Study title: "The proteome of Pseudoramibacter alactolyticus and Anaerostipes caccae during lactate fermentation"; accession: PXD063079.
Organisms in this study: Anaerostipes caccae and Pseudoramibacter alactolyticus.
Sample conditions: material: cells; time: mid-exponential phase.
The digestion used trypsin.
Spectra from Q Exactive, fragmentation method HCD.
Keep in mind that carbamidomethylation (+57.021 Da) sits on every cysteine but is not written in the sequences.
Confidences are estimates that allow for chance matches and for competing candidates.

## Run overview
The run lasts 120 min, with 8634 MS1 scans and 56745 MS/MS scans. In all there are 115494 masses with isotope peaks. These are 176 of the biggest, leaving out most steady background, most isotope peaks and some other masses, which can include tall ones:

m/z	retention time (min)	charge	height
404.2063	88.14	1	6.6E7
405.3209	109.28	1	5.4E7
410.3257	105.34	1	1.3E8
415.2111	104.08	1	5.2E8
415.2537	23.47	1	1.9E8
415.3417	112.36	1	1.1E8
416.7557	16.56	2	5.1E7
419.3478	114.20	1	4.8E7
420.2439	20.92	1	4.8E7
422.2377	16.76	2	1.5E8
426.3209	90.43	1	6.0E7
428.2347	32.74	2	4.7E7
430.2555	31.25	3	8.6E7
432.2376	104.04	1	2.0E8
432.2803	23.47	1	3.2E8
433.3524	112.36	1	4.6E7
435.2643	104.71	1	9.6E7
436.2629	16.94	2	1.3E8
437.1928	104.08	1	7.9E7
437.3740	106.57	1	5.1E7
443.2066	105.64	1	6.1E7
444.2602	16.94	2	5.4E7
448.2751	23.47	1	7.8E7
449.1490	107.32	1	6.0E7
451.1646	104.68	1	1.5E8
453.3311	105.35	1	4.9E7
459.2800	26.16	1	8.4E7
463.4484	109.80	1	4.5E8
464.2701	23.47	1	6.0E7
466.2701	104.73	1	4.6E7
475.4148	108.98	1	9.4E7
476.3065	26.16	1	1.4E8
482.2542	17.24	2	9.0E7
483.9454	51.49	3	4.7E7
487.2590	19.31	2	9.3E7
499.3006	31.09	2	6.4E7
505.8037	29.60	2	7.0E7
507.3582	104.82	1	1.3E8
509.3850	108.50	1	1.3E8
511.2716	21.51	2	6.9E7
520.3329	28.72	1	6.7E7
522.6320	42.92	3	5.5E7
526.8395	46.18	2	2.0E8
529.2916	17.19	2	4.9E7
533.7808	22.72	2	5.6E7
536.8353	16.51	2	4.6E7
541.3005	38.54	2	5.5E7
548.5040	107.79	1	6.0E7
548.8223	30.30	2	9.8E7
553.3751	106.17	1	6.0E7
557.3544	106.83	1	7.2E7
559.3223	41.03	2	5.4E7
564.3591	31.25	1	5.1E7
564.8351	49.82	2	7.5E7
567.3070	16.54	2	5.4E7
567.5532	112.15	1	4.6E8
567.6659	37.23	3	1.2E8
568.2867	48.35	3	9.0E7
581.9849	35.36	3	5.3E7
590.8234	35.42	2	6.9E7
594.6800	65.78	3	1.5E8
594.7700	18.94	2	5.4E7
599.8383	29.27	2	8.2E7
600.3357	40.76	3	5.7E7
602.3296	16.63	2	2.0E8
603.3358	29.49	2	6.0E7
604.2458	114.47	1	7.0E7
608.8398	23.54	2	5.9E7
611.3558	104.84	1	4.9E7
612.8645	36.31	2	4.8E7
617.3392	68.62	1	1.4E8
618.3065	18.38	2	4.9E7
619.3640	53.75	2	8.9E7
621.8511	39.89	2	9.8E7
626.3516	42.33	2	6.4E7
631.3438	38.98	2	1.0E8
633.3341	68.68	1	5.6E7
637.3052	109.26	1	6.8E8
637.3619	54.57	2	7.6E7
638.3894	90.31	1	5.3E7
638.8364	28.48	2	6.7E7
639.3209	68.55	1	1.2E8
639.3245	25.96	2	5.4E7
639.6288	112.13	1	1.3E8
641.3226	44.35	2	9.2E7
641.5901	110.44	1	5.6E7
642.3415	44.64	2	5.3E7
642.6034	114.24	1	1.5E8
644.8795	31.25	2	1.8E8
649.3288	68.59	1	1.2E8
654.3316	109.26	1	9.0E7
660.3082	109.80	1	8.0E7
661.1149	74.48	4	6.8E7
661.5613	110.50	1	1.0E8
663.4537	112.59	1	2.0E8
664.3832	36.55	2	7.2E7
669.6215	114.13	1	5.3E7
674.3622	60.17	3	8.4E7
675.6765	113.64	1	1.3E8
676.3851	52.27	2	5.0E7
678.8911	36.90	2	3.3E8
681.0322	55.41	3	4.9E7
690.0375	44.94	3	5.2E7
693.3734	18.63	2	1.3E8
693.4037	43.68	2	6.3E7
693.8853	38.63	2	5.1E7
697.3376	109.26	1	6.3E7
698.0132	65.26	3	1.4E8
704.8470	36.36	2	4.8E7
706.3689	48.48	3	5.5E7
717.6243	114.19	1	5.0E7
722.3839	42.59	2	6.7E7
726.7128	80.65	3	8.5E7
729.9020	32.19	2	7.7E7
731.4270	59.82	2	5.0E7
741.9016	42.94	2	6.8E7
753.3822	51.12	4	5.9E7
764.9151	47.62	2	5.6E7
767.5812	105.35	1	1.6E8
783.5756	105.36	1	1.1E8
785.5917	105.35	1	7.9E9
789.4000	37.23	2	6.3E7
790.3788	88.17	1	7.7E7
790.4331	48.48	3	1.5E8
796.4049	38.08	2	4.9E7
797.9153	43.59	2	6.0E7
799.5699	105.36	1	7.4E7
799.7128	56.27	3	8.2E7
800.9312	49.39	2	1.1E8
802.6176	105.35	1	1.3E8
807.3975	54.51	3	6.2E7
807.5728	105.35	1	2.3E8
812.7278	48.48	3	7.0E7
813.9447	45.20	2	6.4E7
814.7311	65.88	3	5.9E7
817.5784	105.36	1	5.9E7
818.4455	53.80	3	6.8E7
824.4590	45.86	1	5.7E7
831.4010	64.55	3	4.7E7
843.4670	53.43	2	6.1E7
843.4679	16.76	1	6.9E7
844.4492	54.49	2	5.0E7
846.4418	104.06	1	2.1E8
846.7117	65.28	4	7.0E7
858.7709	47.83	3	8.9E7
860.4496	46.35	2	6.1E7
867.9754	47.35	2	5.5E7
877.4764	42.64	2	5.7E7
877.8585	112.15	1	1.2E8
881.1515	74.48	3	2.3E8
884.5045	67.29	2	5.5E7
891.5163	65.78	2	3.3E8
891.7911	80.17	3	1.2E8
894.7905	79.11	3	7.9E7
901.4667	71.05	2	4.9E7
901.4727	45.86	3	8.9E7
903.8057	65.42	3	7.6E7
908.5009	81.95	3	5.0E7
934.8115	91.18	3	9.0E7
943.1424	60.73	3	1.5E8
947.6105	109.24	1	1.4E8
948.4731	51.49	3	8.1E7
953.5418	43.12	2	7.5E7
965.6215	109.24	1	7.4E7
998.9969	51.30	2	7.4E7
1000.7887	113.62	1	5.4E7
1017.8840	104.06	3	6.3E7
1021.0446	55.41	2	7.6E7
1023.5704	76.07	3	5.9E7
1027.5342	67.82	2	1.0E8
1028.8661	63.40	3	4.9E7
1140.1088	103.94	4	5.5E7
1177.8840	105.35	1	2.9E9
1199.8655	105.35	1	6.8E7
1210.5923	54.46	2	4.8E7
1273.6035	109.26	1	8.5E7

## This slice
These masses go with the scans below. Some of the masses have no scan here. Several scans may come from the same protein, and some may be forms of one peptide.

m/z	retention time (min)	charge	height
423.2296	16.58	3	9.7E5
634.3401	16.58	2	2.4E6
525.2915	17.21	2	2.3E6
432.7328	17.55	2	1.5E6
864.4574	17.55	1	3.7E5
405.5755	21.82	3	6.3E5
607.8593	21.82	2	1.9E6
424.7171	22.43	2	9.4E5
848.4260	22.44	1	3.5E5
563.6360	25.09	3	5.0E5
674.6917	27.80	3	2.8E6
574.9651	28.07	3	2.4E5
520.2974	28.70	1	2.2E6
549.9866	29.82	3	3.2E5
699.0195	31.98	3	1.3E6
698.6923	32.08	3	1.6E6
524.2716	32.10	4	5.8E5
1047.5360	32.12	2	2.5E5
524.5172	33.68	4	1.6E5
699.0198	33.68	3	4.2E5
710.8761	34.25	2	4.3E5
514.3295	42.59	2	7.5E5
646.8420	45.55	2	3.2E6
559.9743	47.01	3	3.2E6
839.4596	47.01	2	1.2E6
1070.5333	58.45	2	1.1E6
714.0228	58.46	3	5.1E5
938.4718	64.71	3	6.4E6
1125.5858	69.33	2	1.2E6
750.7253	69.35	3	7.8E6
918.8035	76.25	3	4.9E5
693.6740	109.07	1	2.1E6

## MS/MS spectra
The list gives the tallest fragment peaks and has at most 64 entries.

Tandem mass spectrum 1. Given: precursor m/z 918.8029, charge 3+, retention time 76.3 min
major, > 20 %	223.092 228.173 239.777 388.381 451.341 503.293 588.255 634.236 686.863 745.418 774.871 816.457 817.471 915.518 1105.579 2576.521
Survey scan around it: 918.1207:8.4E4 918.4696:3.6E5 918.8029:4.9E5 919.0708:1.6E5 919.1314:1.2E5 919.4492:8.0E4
Candidates, best first:
1. LVTITNFMNAPEYDEVVAEIIQSR selected as M+2 [0.60]
Protein: Mannitol-specific phosphotransferase enzyme IIA component (mtlA, E6MGJ6), if the peptide is right
Fragment annotation:
- y4, 503.293
- internal PEYDE, 634.236
- y6, 745.418
- y7, 816.457
- y8, 915.518
- b10, 1105.579

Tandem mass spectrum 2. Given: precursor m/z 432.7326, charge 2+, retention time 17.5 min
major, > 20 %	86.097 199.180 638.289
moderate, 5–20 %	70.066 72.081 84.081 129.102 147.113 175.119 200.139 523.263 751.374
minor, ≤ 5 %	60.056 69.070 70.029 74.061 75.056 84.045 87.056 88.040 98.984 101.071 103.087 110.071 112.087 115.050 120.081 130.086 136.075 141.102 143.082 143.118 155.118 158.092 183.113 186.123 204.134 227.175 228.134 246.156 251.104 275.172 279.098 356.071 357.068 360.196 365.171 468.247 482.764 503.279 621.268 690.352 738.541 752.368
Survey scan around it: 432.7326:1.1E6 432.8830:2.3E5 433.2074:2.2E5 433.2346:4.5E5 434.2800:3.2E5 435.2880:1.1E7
Candidates, best first:
1. IIDYNAR [0.99]
Protein: 4-hydroxy-3-methylbut-2-enyl diphosphate reductase (ispH, E6MGB2)
Fragment annotation:
- imm L/I, 86.097
- imm N, 87.056
- imm D, 88.040
- imm R-17, 112.087
- imm Y, 136.075
- y1-17, 158.092
- y1, 175.119
- a2, 199.180
- b2, 227.175
- y2, 246.156
- internal DY-28, 251.104
- internal DY, 279.098
- y3, 360.196
- y4, 523.263
- y5-17, 621.268
- y5, 638.289
- b6, 690.352
- y6, 751.374

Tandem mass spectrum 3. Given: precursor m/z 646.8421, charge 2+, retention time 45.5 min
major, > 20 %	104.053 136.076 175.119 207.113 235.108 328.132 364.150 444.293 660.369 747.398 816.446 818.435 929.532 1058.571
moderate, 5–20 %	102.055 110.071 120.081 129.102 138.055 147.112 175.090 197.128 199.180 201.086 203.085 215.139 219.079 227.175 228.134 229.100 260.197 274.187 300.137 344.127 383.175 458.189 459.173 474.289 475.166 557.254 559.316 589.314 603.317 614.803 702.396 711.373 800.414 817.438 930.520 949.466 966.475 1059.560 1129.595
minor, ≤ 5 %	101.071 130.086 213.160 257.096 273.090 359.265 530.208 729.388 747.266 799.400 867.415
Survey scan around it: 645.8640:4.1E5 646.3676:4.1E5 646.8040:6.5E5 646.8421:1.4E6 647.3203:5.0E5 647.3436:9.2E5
Candidates, best first:
1. YAEINLDDVLK [0.99]
Protein: 4-hydroxy-3-methylbut-2-enyl diphosphate reductase (ispH, E6MGB2)
Fragment annotation:
- imm E, 102.055
- y1-18, 129.102
- y1-17, 130.086
- imm Y, 136.076
- y1, 147.112
- a2, 207.113
- b2, 235.108
- y2, 260.197
- y3, 359.265
- b3, 364.150
- internal NLDD, 458.189
- y4, 474.289
- y5, 589.314
- y6, 702.396
- y7, 816.446
- y8, 929.532
- y9, 1058.571

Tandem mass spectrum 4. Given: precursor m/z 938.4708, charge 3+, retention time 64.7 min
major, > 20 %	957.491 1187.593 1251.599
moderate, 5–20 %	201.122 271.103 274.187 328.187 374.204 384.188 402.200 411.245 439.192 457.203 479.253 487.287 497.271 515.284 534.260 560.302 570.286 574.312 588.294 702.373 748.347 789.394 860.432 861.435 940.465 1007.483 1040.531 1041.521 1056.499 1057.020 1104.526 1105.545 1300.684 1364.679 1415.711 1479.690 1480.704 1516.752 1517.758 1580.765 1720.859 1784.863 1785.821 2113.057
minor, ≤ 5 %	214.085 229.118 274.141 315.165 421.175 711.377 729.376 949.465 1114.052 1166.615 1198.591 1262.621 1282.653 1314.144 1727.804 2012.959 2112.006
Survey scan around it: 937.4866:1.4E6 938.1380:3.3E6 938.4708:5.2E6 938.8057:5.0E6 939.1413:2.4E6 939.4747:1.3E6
Candidates, best first:
1. SVSGSGLIVDIGFTDIFM[Oxidation]PASQYHVR selected as M+1 [0.99]
Protein: 4-hydroxy-3-methylbut-2-enyl diphosphate reductase (ispH, E6MGB2)
Fragment annotation:
- internal DI-28, 201.122
- internal DI, 229.118
- b3, 274.141
- y2, 274.187
- internal GSGL, 315.165
- internal IVD, 328.187
- internal PASQ, 384.188
- y3, 411.245
- internal GFTD, 421.175
- b6-18, 457.203
- y8(2+), 479.253
- a7, 560.302
- b7-18, 570.286
- y4, 574.312
- b7, 588.294
- y5, 702.373
- y6, 789.394
- y7, 860.432
- y7 iso1, 861.435
- y8-17, 940.465
- y16(2+), 949.465
- y8, 957.491
- y9-64, 1040.531
- y18(2+), 1056.499
- y9, 1104.526
- y10-64, 1187.593
- y10, 1251.599
- y11-64, 1300.684
- y11, 1364.679
- y12-64, 1415.711
- y12, 1479.690
- y12 iso1, 1480.704
- y13-64, 1516.752
- y13-64 iso1, 1517.758
- y13, 1580.765
- y14, 1727.804
- y15, 1784.863
- y17, 2012.959
- y18, 2112.006

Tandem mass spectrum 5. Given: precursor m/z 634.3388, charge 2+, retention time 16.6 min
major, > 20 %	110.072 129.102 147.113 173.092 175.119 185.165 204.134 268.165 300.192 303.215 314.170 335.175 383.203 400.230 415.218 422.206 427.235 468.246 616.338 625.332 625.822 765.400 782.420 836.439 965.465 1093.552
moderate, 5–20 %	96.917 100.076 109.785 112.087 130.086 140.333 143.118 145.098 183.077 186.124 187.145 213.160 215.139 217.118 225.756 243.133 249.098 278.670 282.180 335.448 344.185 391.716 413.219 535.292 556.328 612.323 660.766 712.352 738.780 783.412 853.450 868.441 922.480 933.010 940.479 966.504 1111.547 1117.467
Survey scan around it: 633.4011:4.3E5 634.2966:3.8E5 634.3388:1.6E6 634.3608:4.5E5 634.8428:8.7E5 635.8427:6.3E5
Candidates, best first:
1. ATLEAPERPQR [0.95]
Protein: 4-hydroxy-3-methylbut-2-enyl diphosphate reductase (ispH, E6MGB2)
Fragment annotation:
- imm R-17, 112.087
- a2, 145.098
- b2, 173.092
- y1, 175.119
- internal TL-28, 187.145
- internal TL, 215.139
- internal LE, 243.133
- b3-18, 268.165
- internal LEA, 314.170
- y3-17, 383.203
- y6(2+), 391.716
- y3, 400.230
- b4, 415.218
- y7(2+), 427.235
- b5-18, 468.246
- y4, 556.328
- p-18(2+), 625.332
- p-17(2+), 625.822
- b7, 712.352
- y6-17, 765.400
- y6, 782.420
- y7-17, 836.439
- y7, 853.450
- b8, 868.441
- y8-17, 965.465
- b10, 1093.552

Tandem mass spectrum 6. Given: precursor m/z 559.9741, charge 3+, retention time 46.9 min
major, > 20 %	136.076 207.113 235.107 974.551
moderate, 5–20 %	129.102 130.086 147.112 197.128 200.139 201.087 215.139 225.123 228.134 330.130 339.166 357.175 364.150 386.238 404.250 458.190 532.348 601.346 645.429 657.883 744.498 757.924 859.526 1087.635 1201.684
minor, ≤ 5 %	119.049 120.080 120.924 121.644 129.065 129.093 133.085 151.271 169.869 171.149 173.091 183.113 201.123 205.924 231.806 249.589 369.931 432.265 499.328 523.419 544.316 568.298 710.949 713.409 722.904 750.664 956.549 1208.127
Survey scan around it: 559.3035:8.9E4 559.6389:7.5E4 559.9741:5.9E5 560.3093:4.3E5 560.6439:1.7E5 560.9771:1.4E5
Against scan 3, the neutral mass is about 385.23 Da heavier. The peaks in common include that scan's b2, b3 and y1. Moved by the same mass: scan 3's y2 to 645.429 (y6 here), y3 to 744.498 (y7 here), y4 to 859.526 (y8 here), y5 to 974.551 (y9 here), y6 to 1087.635 (y10 here).
Candidates, best first:
1. YAEINLDDVLKGTVK [0.99]
Protein: 4-hydroxy-3-methylbut-2-enyl diphosphate reductase (ispH, E6MGB2)
Fragment annotation:
- y1-18, 129.102
- y1-17, 130.086
- imm Y, 136.076
- y1, 147.112
- internal AE-28, 173.091
- internal TV-18, 183.113
- internal IN-28, 200.139
- internal AE, 201.087
- internal TV, 201.123
- a2, 207.113
- internal IN, 228.134
- b2, 235.107
- internal DDV, 330.130
- internal EIN-18, 339.166
- internal EIN, 357.175
- b3, 364.150
- y4-18, 386.238
- y4, 404.250
- internal NLDD, 458.190
- y5, 532.348
- y10(2+), 544.316
- y11(2+), 601.346
- y6, 645.429
- y12(2+), 657.883
- y13-18(2+), 713.409
- y7, 744.498
- y14(2+), 757.924
- y8, 859.526
- y9-18, 956.549
- y9, 974.551
- y10, 1087.635
- y11, 1201.684

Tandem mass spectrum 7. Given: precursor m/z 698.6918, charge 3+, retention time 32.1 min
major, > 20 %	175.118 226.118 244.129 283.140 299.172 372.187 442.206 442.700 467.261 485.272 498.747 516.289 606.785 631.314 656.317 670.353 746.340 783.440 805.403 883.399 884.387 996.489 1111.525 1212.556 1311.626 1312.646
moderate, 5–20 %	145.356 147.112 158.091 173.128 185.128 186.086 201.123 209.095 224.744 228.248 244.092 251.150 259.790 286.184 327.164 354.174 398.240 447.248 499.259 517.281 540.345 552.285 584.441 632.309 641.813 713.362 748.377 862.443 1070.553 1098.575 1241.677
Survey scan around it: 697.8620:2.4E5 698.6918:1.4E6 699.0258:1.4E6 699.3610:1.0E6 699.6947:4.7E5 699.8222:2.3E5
Candidates, best first:
1. AGDKINAIVTDLHDDNGAVR [0.99]
Protein: 4-hydroxy-3-methylbut-2-enyl diphosphate reductase (ispH, E6MGB2)
Fragment annotation:
- y1-17, 158.091
- internal VT-28, 173.128
- y1, 175.118
- internal AI, 185.128
- internal NA, 186.086
- internal VT, 201.123
- b3, 244.092
- internal DK, 244.129
- internal LH, 251.150
- internal INA, 299.172
- b7-17(2+), 327.164
- b4-18, 354.174
- b4, 372.187
- internal NAIV, 398.240
- y8(2+), 442.206
- b5-18, 467.261
- b5, 485.272
- y9(2+), 498.747
- y5-17, 499.259
- y5, 516.289
- y11(2+), 606.785
- y6, 631.314
- y12(2+), 656.317
- b7, 670.353
- y7, 746.340
- y14(2+), 748.377
- b8, 783.440
- y15(2+), 805.403
- y8, 883.399
- y9, 996.489
- b11, 1098.575
- y10, 1111.525
- y11, 1212.556
- y12, 1311.626

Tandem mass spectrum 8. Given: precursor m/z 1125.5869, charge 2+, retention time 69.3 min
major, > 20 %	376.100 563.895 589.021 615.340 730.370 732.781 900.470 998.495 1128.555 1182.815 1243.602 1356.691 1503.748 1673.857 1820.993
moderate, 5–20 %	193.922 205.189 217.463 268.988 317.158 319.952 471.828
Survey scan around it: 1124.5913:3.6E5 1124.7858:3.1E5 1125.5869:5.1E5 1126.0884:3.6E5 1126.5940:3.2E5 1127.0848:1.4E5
Candidates, best first:
1. TITNFGIFIDLDGIDGFVHR [0.90]
Protein: 4-hydroxy-3-methylbut-2-enyl diphosphate reductase (ispH, E6MGB2)
Fragment annotation:
- y5, 615.340
- y6, 730.370
- y8, 900.470
- y11, 1243.602
- y12, 1356.691
- y13, 1503.748
- y15, 1673.857

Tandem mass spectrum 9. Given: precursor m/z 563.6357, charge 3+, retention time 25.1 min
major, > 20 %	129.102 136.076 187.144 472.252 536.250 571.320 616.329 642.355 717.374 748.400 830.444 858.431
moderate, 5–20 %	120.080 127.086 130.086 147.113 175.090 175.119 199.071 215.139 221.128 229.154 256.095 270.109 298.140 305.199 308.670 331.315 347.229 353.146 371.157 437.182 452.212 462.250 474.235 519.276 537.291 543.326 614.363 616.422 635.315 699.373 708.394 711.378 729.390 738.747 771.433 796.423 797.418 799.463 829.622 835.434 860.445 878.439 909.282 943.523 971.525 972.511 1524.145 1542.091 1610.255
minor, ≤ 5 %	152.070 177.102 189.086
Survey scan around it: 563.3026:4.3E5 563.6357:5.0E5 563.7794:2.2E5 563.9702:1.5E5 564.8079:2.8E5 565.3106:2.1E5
Candidates, best first:
1. RVESVASELTPGDTVK selected as M+1 [0.99]
Protein: 4-hydroxy-3-methylbut-2-enyl diphosphate reductase (ispH, E6MGB2)
Fragment annotation:
- b2-17(2+), 120.080
- y1-18, 129.102
- y1-17, 130.086
- y1, 147.113
- internal LT-28, 187.144
- internal LT, 215.139
- y2-17, 229.154
- internal PGD, 270.109
- y6(2+), 308.670
- y3, 347.229
- internal TPGD, 371.157
- y4, 462.250
- b4, 472.252
- y5, 519.276
- a5, 543.326
- b5, 571.320
- a6, 614.363
- y6, 616.329
- b6, 642.355
- y7-18, 699.373
- b7-18, 711.378
- y7, 717.374
- b7, 729.390
- b8, 858.431
- a9, 943.523
- b9, 971.525

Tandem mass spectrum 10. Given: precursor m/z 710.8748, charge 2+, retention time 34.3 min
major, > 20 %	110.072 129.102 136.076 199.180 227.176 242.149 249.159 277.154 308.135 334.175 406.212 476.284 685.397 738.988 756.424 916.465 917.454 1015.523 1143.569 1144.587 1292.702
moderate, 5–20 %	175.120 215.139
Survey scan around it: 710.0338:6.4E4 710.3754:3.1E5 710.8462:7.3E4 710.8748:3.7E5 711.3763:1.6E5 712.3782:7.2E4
Candidates, best first:
1. YLGAVCAGPSVLGR selected as M+1 [0.99]
Protein: DJ-1/PfpI family protein (HMP0721_1702, E6MHZ7)
Fragment annotation:
- imm Y, 136.076
- y1, 175.120
- internal LGA, 242.149
- a2, 249.159
- b2, 277.154
- b3, 334.175
- y7, 685.397
- y9, 916.465
- y10, 1015.523

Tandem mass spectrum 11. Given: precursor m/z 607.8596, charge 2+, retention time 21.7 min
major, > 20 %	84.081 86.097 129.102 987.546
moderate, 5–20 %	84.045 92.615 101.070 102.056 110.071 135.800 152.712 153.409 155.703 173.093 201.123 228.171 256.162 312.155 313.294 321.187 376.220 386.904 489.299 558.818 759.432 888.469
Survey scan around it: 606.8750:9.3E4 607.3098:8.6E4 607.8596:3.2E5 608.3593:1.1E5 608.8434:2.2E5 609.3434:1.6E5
Candidates, best first:
1. VKVEGVNIQTK [0.99]
Protein: Large ribosomal subunit protein uL24 (rplX, E6MHL5)
Fragment annotation:
- imm E-18, 84.045
- imm K-17, 84.081
- imm L/I, 86.097
- imm Q, 101.070
- imm E, 102.056
- y1-18, 129.102
- b2, 228.171
- y3, 376.220
- y4, 489.299
- y7, 759.432
- y8, 888.469
- y9, 987.546

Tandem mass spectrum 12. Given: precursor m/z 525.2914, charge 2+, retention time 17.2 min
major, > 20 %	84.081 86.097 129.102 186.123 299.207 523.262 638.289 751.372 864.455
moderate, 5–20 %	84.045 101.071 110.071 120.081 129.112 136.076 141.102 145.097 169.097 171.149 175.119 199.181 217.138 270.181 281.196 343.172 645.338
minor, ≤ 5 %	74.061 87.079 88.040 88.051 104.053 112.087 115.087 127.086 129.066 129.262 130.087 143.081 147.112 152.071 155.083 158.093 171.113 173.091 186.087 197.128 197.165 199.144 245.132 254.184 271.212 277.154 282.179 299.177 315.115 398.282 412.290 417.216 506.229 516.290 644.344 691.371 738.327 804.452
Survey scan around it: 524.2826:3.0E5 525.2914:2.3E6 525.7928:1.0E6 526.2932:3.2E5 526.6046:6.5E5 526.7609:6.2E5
Relative to scan 2, the neutral mass is about 185.12 Da heavier. Recurring here: scan 2's y1, y4, y5 and y6. Shifted by that mass: scan 2's b2 to 412.290 (b4 here).
Candidates, best first:
1. GKIIDYNAR [0.99]
Protein: 4-hydroxy-3-methylbut-2-enyl diphosphate reductase (ispH, E6MGB2)
Fragment annotation:
- imm K-17, 84.081
- imm L/I, 86.097
- imm D, 88.040
- imm R-17, 112.087
- imm R, 129.112
- imm Y, 136.076
- y1-17, 158.093
- b2-17, 169.097
- y1, 175.119
- internal NA, 186.087
- b2, 186.123
- a3, 271.212
- b3-18, 281.196
- b3-17, 282.179
- b3, 299.207
- y3-17, 343.172
- b4, 412.290
- p-18(2+), 516.290
- y4, 523.262
- y5, 638.289
- y6, 751.372
- y7, 864.455

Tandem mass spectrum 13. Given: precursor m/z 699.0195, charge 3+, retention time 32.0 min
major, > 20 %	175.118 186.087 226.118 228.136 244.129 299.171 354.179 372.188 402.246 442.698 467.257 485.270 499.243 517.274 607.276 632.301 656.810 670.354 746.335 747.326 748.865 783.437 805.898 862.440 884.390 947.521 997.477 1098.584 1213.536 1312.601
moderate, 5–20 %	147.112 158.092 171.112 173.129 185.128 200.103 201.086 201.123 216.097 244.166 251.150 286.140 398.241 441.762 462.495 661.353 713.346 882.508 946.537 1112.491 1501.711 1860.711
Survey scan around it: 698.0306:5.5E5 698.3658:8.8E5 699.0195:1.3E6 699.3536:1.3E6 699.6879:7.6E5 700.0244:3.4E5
Relative to scan 7, this peptide measures about 0.98 Da heavier. The peaks in common include scan 7's b4, b5, b7, b8, b11 and y1. Shifted by that mass, divided by the ion's charge: that scan's y5 to 517.274, y6 to 632.301, y7 to 747.326, y8 to 884.390, y8(2+) to 442.698.
Candidates, best first:
1. AGDKINAIVTDLHDDN[Deamidated]GAVR [0.99]
Protein: 4-hydroxy-3-methylbut-2-enyl diphosphate reductase (ispH, E6MGB2)
Fragment annotation:
- y1-17, 158.092
- internal AV, 171.112
- internal VT-28, 173.129
- y1, 175.118
- internal AI, 185.128
- internal NA, 186.087
- internal VT, 201.123
- a3, 216.097
- internal IN, 228.136
- internal DK, 244.129
- internal LH, 251.150
- internal INA, 299.171
- b4-18, 354.179
- b4, 372.188
- internal NAIV, 398.241
- y4, 402.246
- b9(2+), 441.762
- y8(2+), 442.698
- b5-18, 467.257
- b5, 485.270
- y9(2+), 499.243
- y5, 517.274
- y11(2+), 607.276
- y6, 632.301
- y12(2+), 656.810
- b7, 670.354
- y13(2+), 713.346
- y7, 747.326
- y14(2+), 748.865
- b8, 783.437
- y15(2+), 805.898
- y16(2+), 862.440
- b9, 882.508
- y8, 884.390
- y9, 997.477
- b11, 1098.584
- y10, 1112.491
- y11, 1213.536
- y12, 1312.601

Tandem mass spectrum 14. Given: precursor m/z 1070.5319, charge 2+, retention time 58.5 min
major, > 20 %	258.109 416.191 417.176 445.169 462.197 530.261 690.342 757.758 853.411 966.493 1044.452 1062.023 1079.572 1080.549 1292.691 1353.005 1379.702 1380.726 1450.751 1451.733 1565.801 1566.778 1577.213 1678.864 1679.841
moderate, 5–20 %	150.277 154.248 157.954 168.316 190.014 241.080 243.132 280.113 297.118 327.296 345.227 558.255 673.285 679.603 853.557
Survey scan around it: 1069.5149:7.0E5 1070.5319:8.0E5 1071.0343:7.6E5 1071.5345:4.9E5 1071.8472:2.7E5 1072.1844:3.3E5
Candidates, best first:
1. QEGFIDASNVLLYSEELGR [0.99]
Protein: Large ribosomal subunit protein uL24 (rplX, E6MHL5)
Fragment annotation:
- b2-17, 241.080
- internal EL, 243.132
- b2, 258.109
- b3-18, 297.118
- y3, 345.227
- b4-17, 445.169
- b4, 462.197
- b5-17, 558.255
- b6-17, 673.285
- y6, 690.342
- y7, 853.411
- y8, 966.493
- b10-17, 1044.452
- p-17(2+), 1062.023
- y9, 1079.572
- y11, 1292.691
- y12, 1379.702
- y13, 1450.751
- y14, 1565.801
- y15, 1678.864

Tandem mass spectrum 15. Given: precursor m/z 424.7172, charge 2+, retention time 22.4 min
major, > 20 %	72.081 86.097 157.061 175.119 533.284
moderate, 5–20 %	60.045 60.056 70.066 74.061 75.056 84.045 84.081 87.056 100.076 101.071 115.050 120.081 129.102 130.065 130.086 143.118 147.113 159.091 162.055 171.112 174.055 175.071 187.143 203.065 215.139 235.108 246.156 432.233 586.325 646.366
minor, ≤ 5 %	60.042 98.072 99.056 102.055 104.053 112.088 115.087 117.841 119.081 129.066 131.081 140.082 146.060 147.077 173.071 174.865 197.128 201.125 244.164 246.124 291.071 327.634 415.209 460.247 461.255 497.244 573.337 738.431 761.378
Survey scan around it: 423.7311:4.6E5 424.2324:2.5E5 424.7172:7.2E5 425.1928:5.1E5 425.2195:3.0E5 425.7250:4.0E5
Candidates, best first:
1. SDLTWAR [0.95]
Protein: 4-hydroxy-3-methylbut-2-enyl diphosphate reductase (ispH, E6MGB2)
Fragment annotation:
- a1, 60.045
- imm T, 74.061
- imm L/I, 86.097
- imm R-17, 112.088
- imm W, 159.091
- a2, 175.071
- y1, 175.119
- b2, 203.065
- y2, 246.156
- y3-17, 415.209
- y3, 432.233
- y4, 533.284
- y5, 646.366

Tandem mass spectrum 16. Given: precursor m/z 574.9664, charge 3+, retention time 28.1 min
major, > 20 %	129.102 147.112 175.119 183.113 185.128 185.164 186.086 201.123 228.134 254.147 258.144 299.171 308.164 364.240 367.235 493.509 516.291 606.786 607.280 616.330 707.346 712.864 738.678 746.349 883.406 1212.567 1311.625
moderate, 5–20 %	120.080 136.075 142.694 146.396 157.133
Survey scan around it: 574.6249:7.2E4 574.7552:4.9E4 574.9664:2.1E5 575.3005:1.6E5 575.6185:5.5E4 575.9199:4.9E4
Against scan 7, this peptide measures about 371.18 Da lighter. Recurring here: scan 7's y1, y5, y7, y8, y11, y11(2+) and y12. Moved by the same mass: that scan's b7 to 299.171 (b3 here).
Candidates, best first:
1. INAIVTDLHDDNGAVR [0.99]
Protein: 4-hydroxy-3-methylbut-2-enyl diphosphate reductase (ispH, E6MGB2)
Fragment annotation:
- internal AI-28, 157.133
- y1, 175.119
- internal VT-18, 183.113
- internal AI, 185.128
- internal NA, 186.086
- internal VT, 201.123
- b2, 228.134
- b3, 299.171
- y5, 516.291
- y11(2+), 606.786
- y13(2+), 712.864
- y7, 746.349
- y8, 883.406
- y11, 1212.567
- y12, 1311.625

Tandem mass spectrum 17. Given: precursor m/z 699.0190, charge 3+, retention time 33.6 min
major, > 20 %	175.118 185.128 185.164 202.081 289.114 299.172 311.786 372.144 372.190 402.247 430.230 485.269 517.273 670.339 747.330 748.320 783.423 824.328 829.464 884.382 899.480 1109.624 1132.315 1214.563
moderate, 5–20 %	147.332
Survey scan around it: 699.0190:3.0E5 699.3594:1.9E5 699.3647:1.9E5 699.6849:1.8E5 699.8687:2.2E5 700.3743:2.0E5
Same precursor as scan 13, but 2 min later. Shared peaks include that scan's b5, b7, b8, y1, y4, y5, y7 and y8.
Candidates, best first:
1. AGDKINAIVTDLHDDN[Deamidated]GAVR [0.90]
Protein: 4-hydroxy-3-methylbut-2-enyl diphosphate reductase (ispH, E6MGB2)
Fragment annotation:
- y1, 175.118
- internal AI, 185.128
- internal INA, 299.172
- b4, 372.190
- y4, 402.247
- b5, 485.269
- y5, 517.273
- b7, 670.339
- y7, 747.330
- b8, 783.423
- y8, 884.382

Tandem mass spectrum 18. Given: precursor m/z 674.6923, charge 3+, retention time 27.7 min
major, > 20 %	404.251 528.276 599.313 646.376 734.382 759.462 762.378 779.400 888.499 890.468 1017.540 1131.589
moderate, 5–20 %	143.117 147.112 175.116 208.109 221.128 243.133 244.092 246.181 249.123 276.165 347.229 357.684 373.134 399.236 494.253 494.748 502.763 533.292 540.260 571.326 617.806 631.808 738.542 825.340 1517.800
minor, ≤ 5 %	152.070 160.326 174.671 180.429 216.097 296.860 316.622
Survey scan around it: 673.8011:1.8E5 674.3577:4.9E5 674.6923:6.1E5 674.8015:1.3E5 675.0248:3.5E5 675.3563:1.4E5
Candidates, best first:
1. RLEEAYKNEEILEGTVK selected as M+1 [0.99]
Protein: 4-hydroxy-3-methylbut-2-enyl diphosphate reductase (ispH, E6MGB2)
Fragment annotation:
- y1, 147.112
- internal NE-28, 216.097
- internal LE, 243.133
- internal NE, 244.092
- y2, 246.181
- y3, 347.229
- internal NEE, 373.134
- b3, 399.236
- y4, 404.251
- b8-17(2+), 494.253
- b8(2+), 502.763
- b4, 528.276
- y5, 533.292
- b5, 599.313
- b10(2+), 631.808
- y6, 646.376
- a6, 734.382
- y7, 759.462
- b6, 762.378
- y8, 888.499
- b7, 890.468
- y9, 1017.540
- y10, 1131.589

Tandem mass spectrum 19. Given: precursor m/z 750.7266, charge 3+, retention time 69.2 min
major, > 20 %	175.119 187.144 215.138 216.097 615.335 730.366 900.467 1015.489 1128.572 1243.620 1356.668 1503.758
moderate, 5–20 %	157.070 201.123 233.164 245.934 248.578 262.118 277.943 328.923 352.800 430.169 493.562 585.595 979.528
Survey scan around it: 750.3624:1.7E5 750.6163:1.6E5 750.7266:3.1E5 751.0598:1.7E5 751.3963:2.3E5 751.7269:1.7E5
Same neutral mass as scan 8, at another charge and at about the same time. The peaks in common include that scan's y5, y6, y8, y11, y12 and y13.
Candidates, best first:
1. TITNFGIFIDLDGIDGFVHR [0.99]
Protein: 4-hydroxy-3-methylbut-2-enyl diphosphate reductase (ispH, E6MGB2)
Fragment annotation:
- y1, 175.119
- a2, 187.144
- b2, 215.138
- internal TN, 216.097
- internal NF, 262.118
- y5, 615.335
- y6, 730.366
- y8, 900.467
- y9, 1015.489
- y10, 1128.572
- y11, 1243.620
- y12, 1356.668
- y13, 1503.758

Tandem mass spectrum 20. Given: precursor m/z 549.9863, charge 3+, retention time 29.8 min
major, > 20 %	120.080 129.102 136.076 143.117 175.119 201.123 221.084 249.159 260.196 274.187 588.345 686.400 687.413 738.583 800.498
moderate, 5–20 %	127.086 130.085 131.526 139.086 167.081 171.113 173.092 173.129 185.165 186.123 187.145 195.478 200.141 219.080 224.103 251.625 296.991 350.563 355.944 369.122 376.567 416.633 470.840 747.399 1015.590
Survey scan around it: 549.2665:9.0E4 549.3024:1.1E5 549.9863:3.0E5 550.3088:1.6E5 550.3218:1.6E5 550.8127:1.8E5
Candidates, best first:
1. YIKDLNTLVGKEVR [0.99]
Protein: 4-hydroxy-3-methylbut-2-enyl diphosphate reductase (ispH, E6MGB2)
Fragment annotation:
- imm Y, 136.076
- y1, 175.119
- internal GK, 186.123
- a2, 249.159
- y2, 274.187
- y5, 588.345
- y12(2+), 686.400
- y6, 687.413
- b6, 747.399
- y7, 800.498
- y9, 1015.590

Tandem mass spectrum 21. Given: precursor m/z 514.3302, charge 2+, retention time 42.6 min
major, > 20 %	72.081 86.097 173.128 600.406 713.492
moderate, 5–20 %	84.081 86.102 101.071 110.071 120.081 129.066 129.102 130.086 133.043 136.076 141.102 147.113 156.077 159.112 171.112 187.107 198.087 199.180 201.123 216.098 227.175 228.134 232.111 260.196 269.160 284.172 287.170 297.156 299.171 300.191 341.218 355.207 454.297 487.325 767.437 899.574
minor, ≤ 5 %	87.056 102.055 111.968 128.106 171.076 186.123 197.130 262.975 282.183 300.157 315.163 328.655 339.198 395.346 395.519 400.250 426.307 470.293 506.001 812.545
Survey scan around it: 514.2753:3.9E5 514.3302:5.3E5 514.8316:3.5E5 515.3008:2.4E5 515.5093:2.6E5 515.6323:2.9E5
Candidates, best first:
1. GASVLLGAVLK [0.99]
Protein: Amidase, hydantoinase/carbamoylase family (HMP0721_0285, E6ME52)
Fragment annotation:
- imm V, 72.081
- imm K-17, 84.081
- imm L/I, 86.097
- a2, 101.071
- b2, 129.066
- y1-18, 129.102
- y1-17, 130.086
- y1, 147.113
- internal SV-28, 159.112
- internal LG, 171.112
- internal SV, 187.107
- b3-18, 198.087
- internal LL-28, 199.180
- b3, 216.098
- internal LL, 227.175
- internal GAV, 228.134
- y2, 260.196
- internal SVL-18, 282.183
- a4, 287.170
- b4-18, 297.156
- internal SVL, 300.191
- b4, 315.163
- internal LGAV, 341.218
- y5-17, 470.293
- y5, 487.325
- y6, 600.406
- y7, 713.492

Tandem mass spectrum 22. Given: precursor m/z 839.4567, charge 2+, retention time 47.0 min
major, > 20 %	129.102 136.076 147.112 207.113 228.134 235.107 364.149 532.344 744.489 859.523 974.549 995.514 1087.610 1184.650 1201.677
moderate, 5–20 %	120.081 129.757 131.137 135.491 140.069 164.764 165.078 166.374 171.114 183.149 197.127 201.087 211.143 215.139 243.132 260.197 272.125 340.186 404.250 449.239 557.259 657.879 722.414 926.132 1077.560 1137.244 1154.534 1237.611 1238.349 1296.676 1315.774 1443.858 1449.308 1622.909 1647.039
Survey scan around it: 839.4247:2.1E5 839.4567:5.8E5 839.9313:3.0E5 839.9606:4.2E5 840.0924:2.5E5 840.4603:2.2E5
The same neutral mass as scan 6, at another charge and at about the same time. Recurring here: that scan's y1, y4, y5, y7, y8, y9, y11 and y12(2+).
Candidates, best first:
1. YAEINLDDVLKGTVK [0.99]
Protein: 4-hydroxy-3-methylbut-2-enyl diphosphate reductase (ispH, E6MGB2)
Fragment annotation:
- y1-18, 129.102
- imm Y, 136.076
- y1, 147.112
- internal AE, 201.087
- a2, 207.113
- internal EI-28, 215.139
- internal IN, 228.134
- b2, 235.107
- internal EI, 243.132
- b3, 364.149
- y4, 404.250
- y5, 532.344
- y12(2+), 657.879
- y7, 744.489
- y8, 859.523
- y9, 974.549
- y11-17, 1184.650
- y11, 1201.677

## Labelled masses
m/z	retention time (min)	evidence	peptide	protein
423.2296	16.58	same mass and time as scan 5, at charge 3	ATLEAPERPQR	ispH
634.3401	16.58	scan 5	ATLEAPERPQR	ispH
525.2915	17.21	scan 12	GKIIDYNAR	ispH
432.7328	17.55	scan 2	IIDYNAR	ispH
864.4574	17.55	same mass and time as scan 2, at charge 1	IIDYNAR	ispH
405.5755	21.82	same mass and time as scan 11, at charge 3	VKVEGVNIQTK	rplX
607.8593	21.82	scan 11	VKVEGVNIQTK	rplX
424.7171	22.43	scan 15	SDLTWAR	ispH
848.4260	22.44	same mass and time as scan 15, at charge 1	SDLTWAR	ispH
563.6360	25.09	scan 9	RVESVASELTPGDTVK selected as M+1	ispH
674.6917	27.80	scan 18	RLEEAYKNEEILEGTVK selected as M+1	ispH
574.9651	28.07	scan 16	INAIVTDLHDDNGAVR	ispH
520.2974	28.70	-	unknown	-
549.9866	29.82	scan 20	YIKDLNTLVGKEVR	ispH
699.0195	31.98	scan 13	AGDKINAIVTDLHDDN[Deamidated]GAVR	ispH
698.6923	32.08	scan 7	AGDKINAIVTDLHDDNGAVR	ispH
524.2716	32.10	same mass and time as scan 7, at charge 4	AGDKINAIVTDLHDDNGAVR	ispH
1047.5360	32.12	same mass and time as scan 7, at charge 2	AGDKINAIVTDLHDDNGAVR	ispH
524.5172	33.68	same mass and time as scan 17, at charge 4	AGDKINAIVTDLHDDN[Deamidated]GAVR	ispH
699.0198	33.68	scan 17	AGDKINAIVTDLHDDN[Deamidated]GAVR	ispH
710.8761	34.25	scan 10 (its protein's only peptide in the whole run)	YLGAVCAGPSVLGR selected as M+1	DJ-1/PfpI family protein (E6MHZ7) (rests on one peptide)
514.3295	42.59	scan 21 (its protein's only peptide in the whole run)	GASVLLGAVLK	Amidase, hydantoinase/carbamoylase family (E6ME52) (rests on one peptide)
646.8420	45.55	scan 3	YAEINLDDVLK	ispH
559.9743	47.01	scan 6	YAEINLDDVLKGTVK	ispH
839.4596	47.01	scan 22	YAEINLDDVLKGTVK	ispH
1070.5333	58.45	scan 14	QEGFIDASNVLLYSEELGR	rplX
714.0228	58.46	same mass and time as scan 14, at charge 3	QEGFIDASNVLLYSEELGR	rplX
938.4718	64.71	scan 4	SVSGSGLIVDIGFTDIFM[Oxidation]PASQYHVR selected as M+1	ispH
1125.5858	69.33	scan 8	TITNFGIFIDLDGIDGFVHR	ispH
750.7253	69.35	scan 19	TITNFGIFIDLDGIDGFVHR	ispH
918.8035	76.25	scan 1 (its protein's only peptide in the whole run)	LVTITNFMNAPEYDEVVAEIIQSR selected as M+2 (uncertain)	mtlA, if the peptide is right (rests on one peptide)
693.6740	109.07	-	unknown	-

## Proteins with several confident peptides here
- Scans 2, 3, 4, 5, 6, 7, 8, 9, 12, 13, 15, 16, 17, 18, 19, 20 and 22: 13 peptides of 4-hydroxy-3-methylbut-2-enyl diphosphate reductase (ispH, E6MGB2). These scans cover residues 359-378, 392-457, 488-529, 615-630 and 649-659 of its 728 residues.
- Scans 11 and 14: 2 peptides of Large ribosomal subunit protein uL24 (rplX, E6MHL5). These scans cover residues 37-47 and 63-81 of its 107 residues.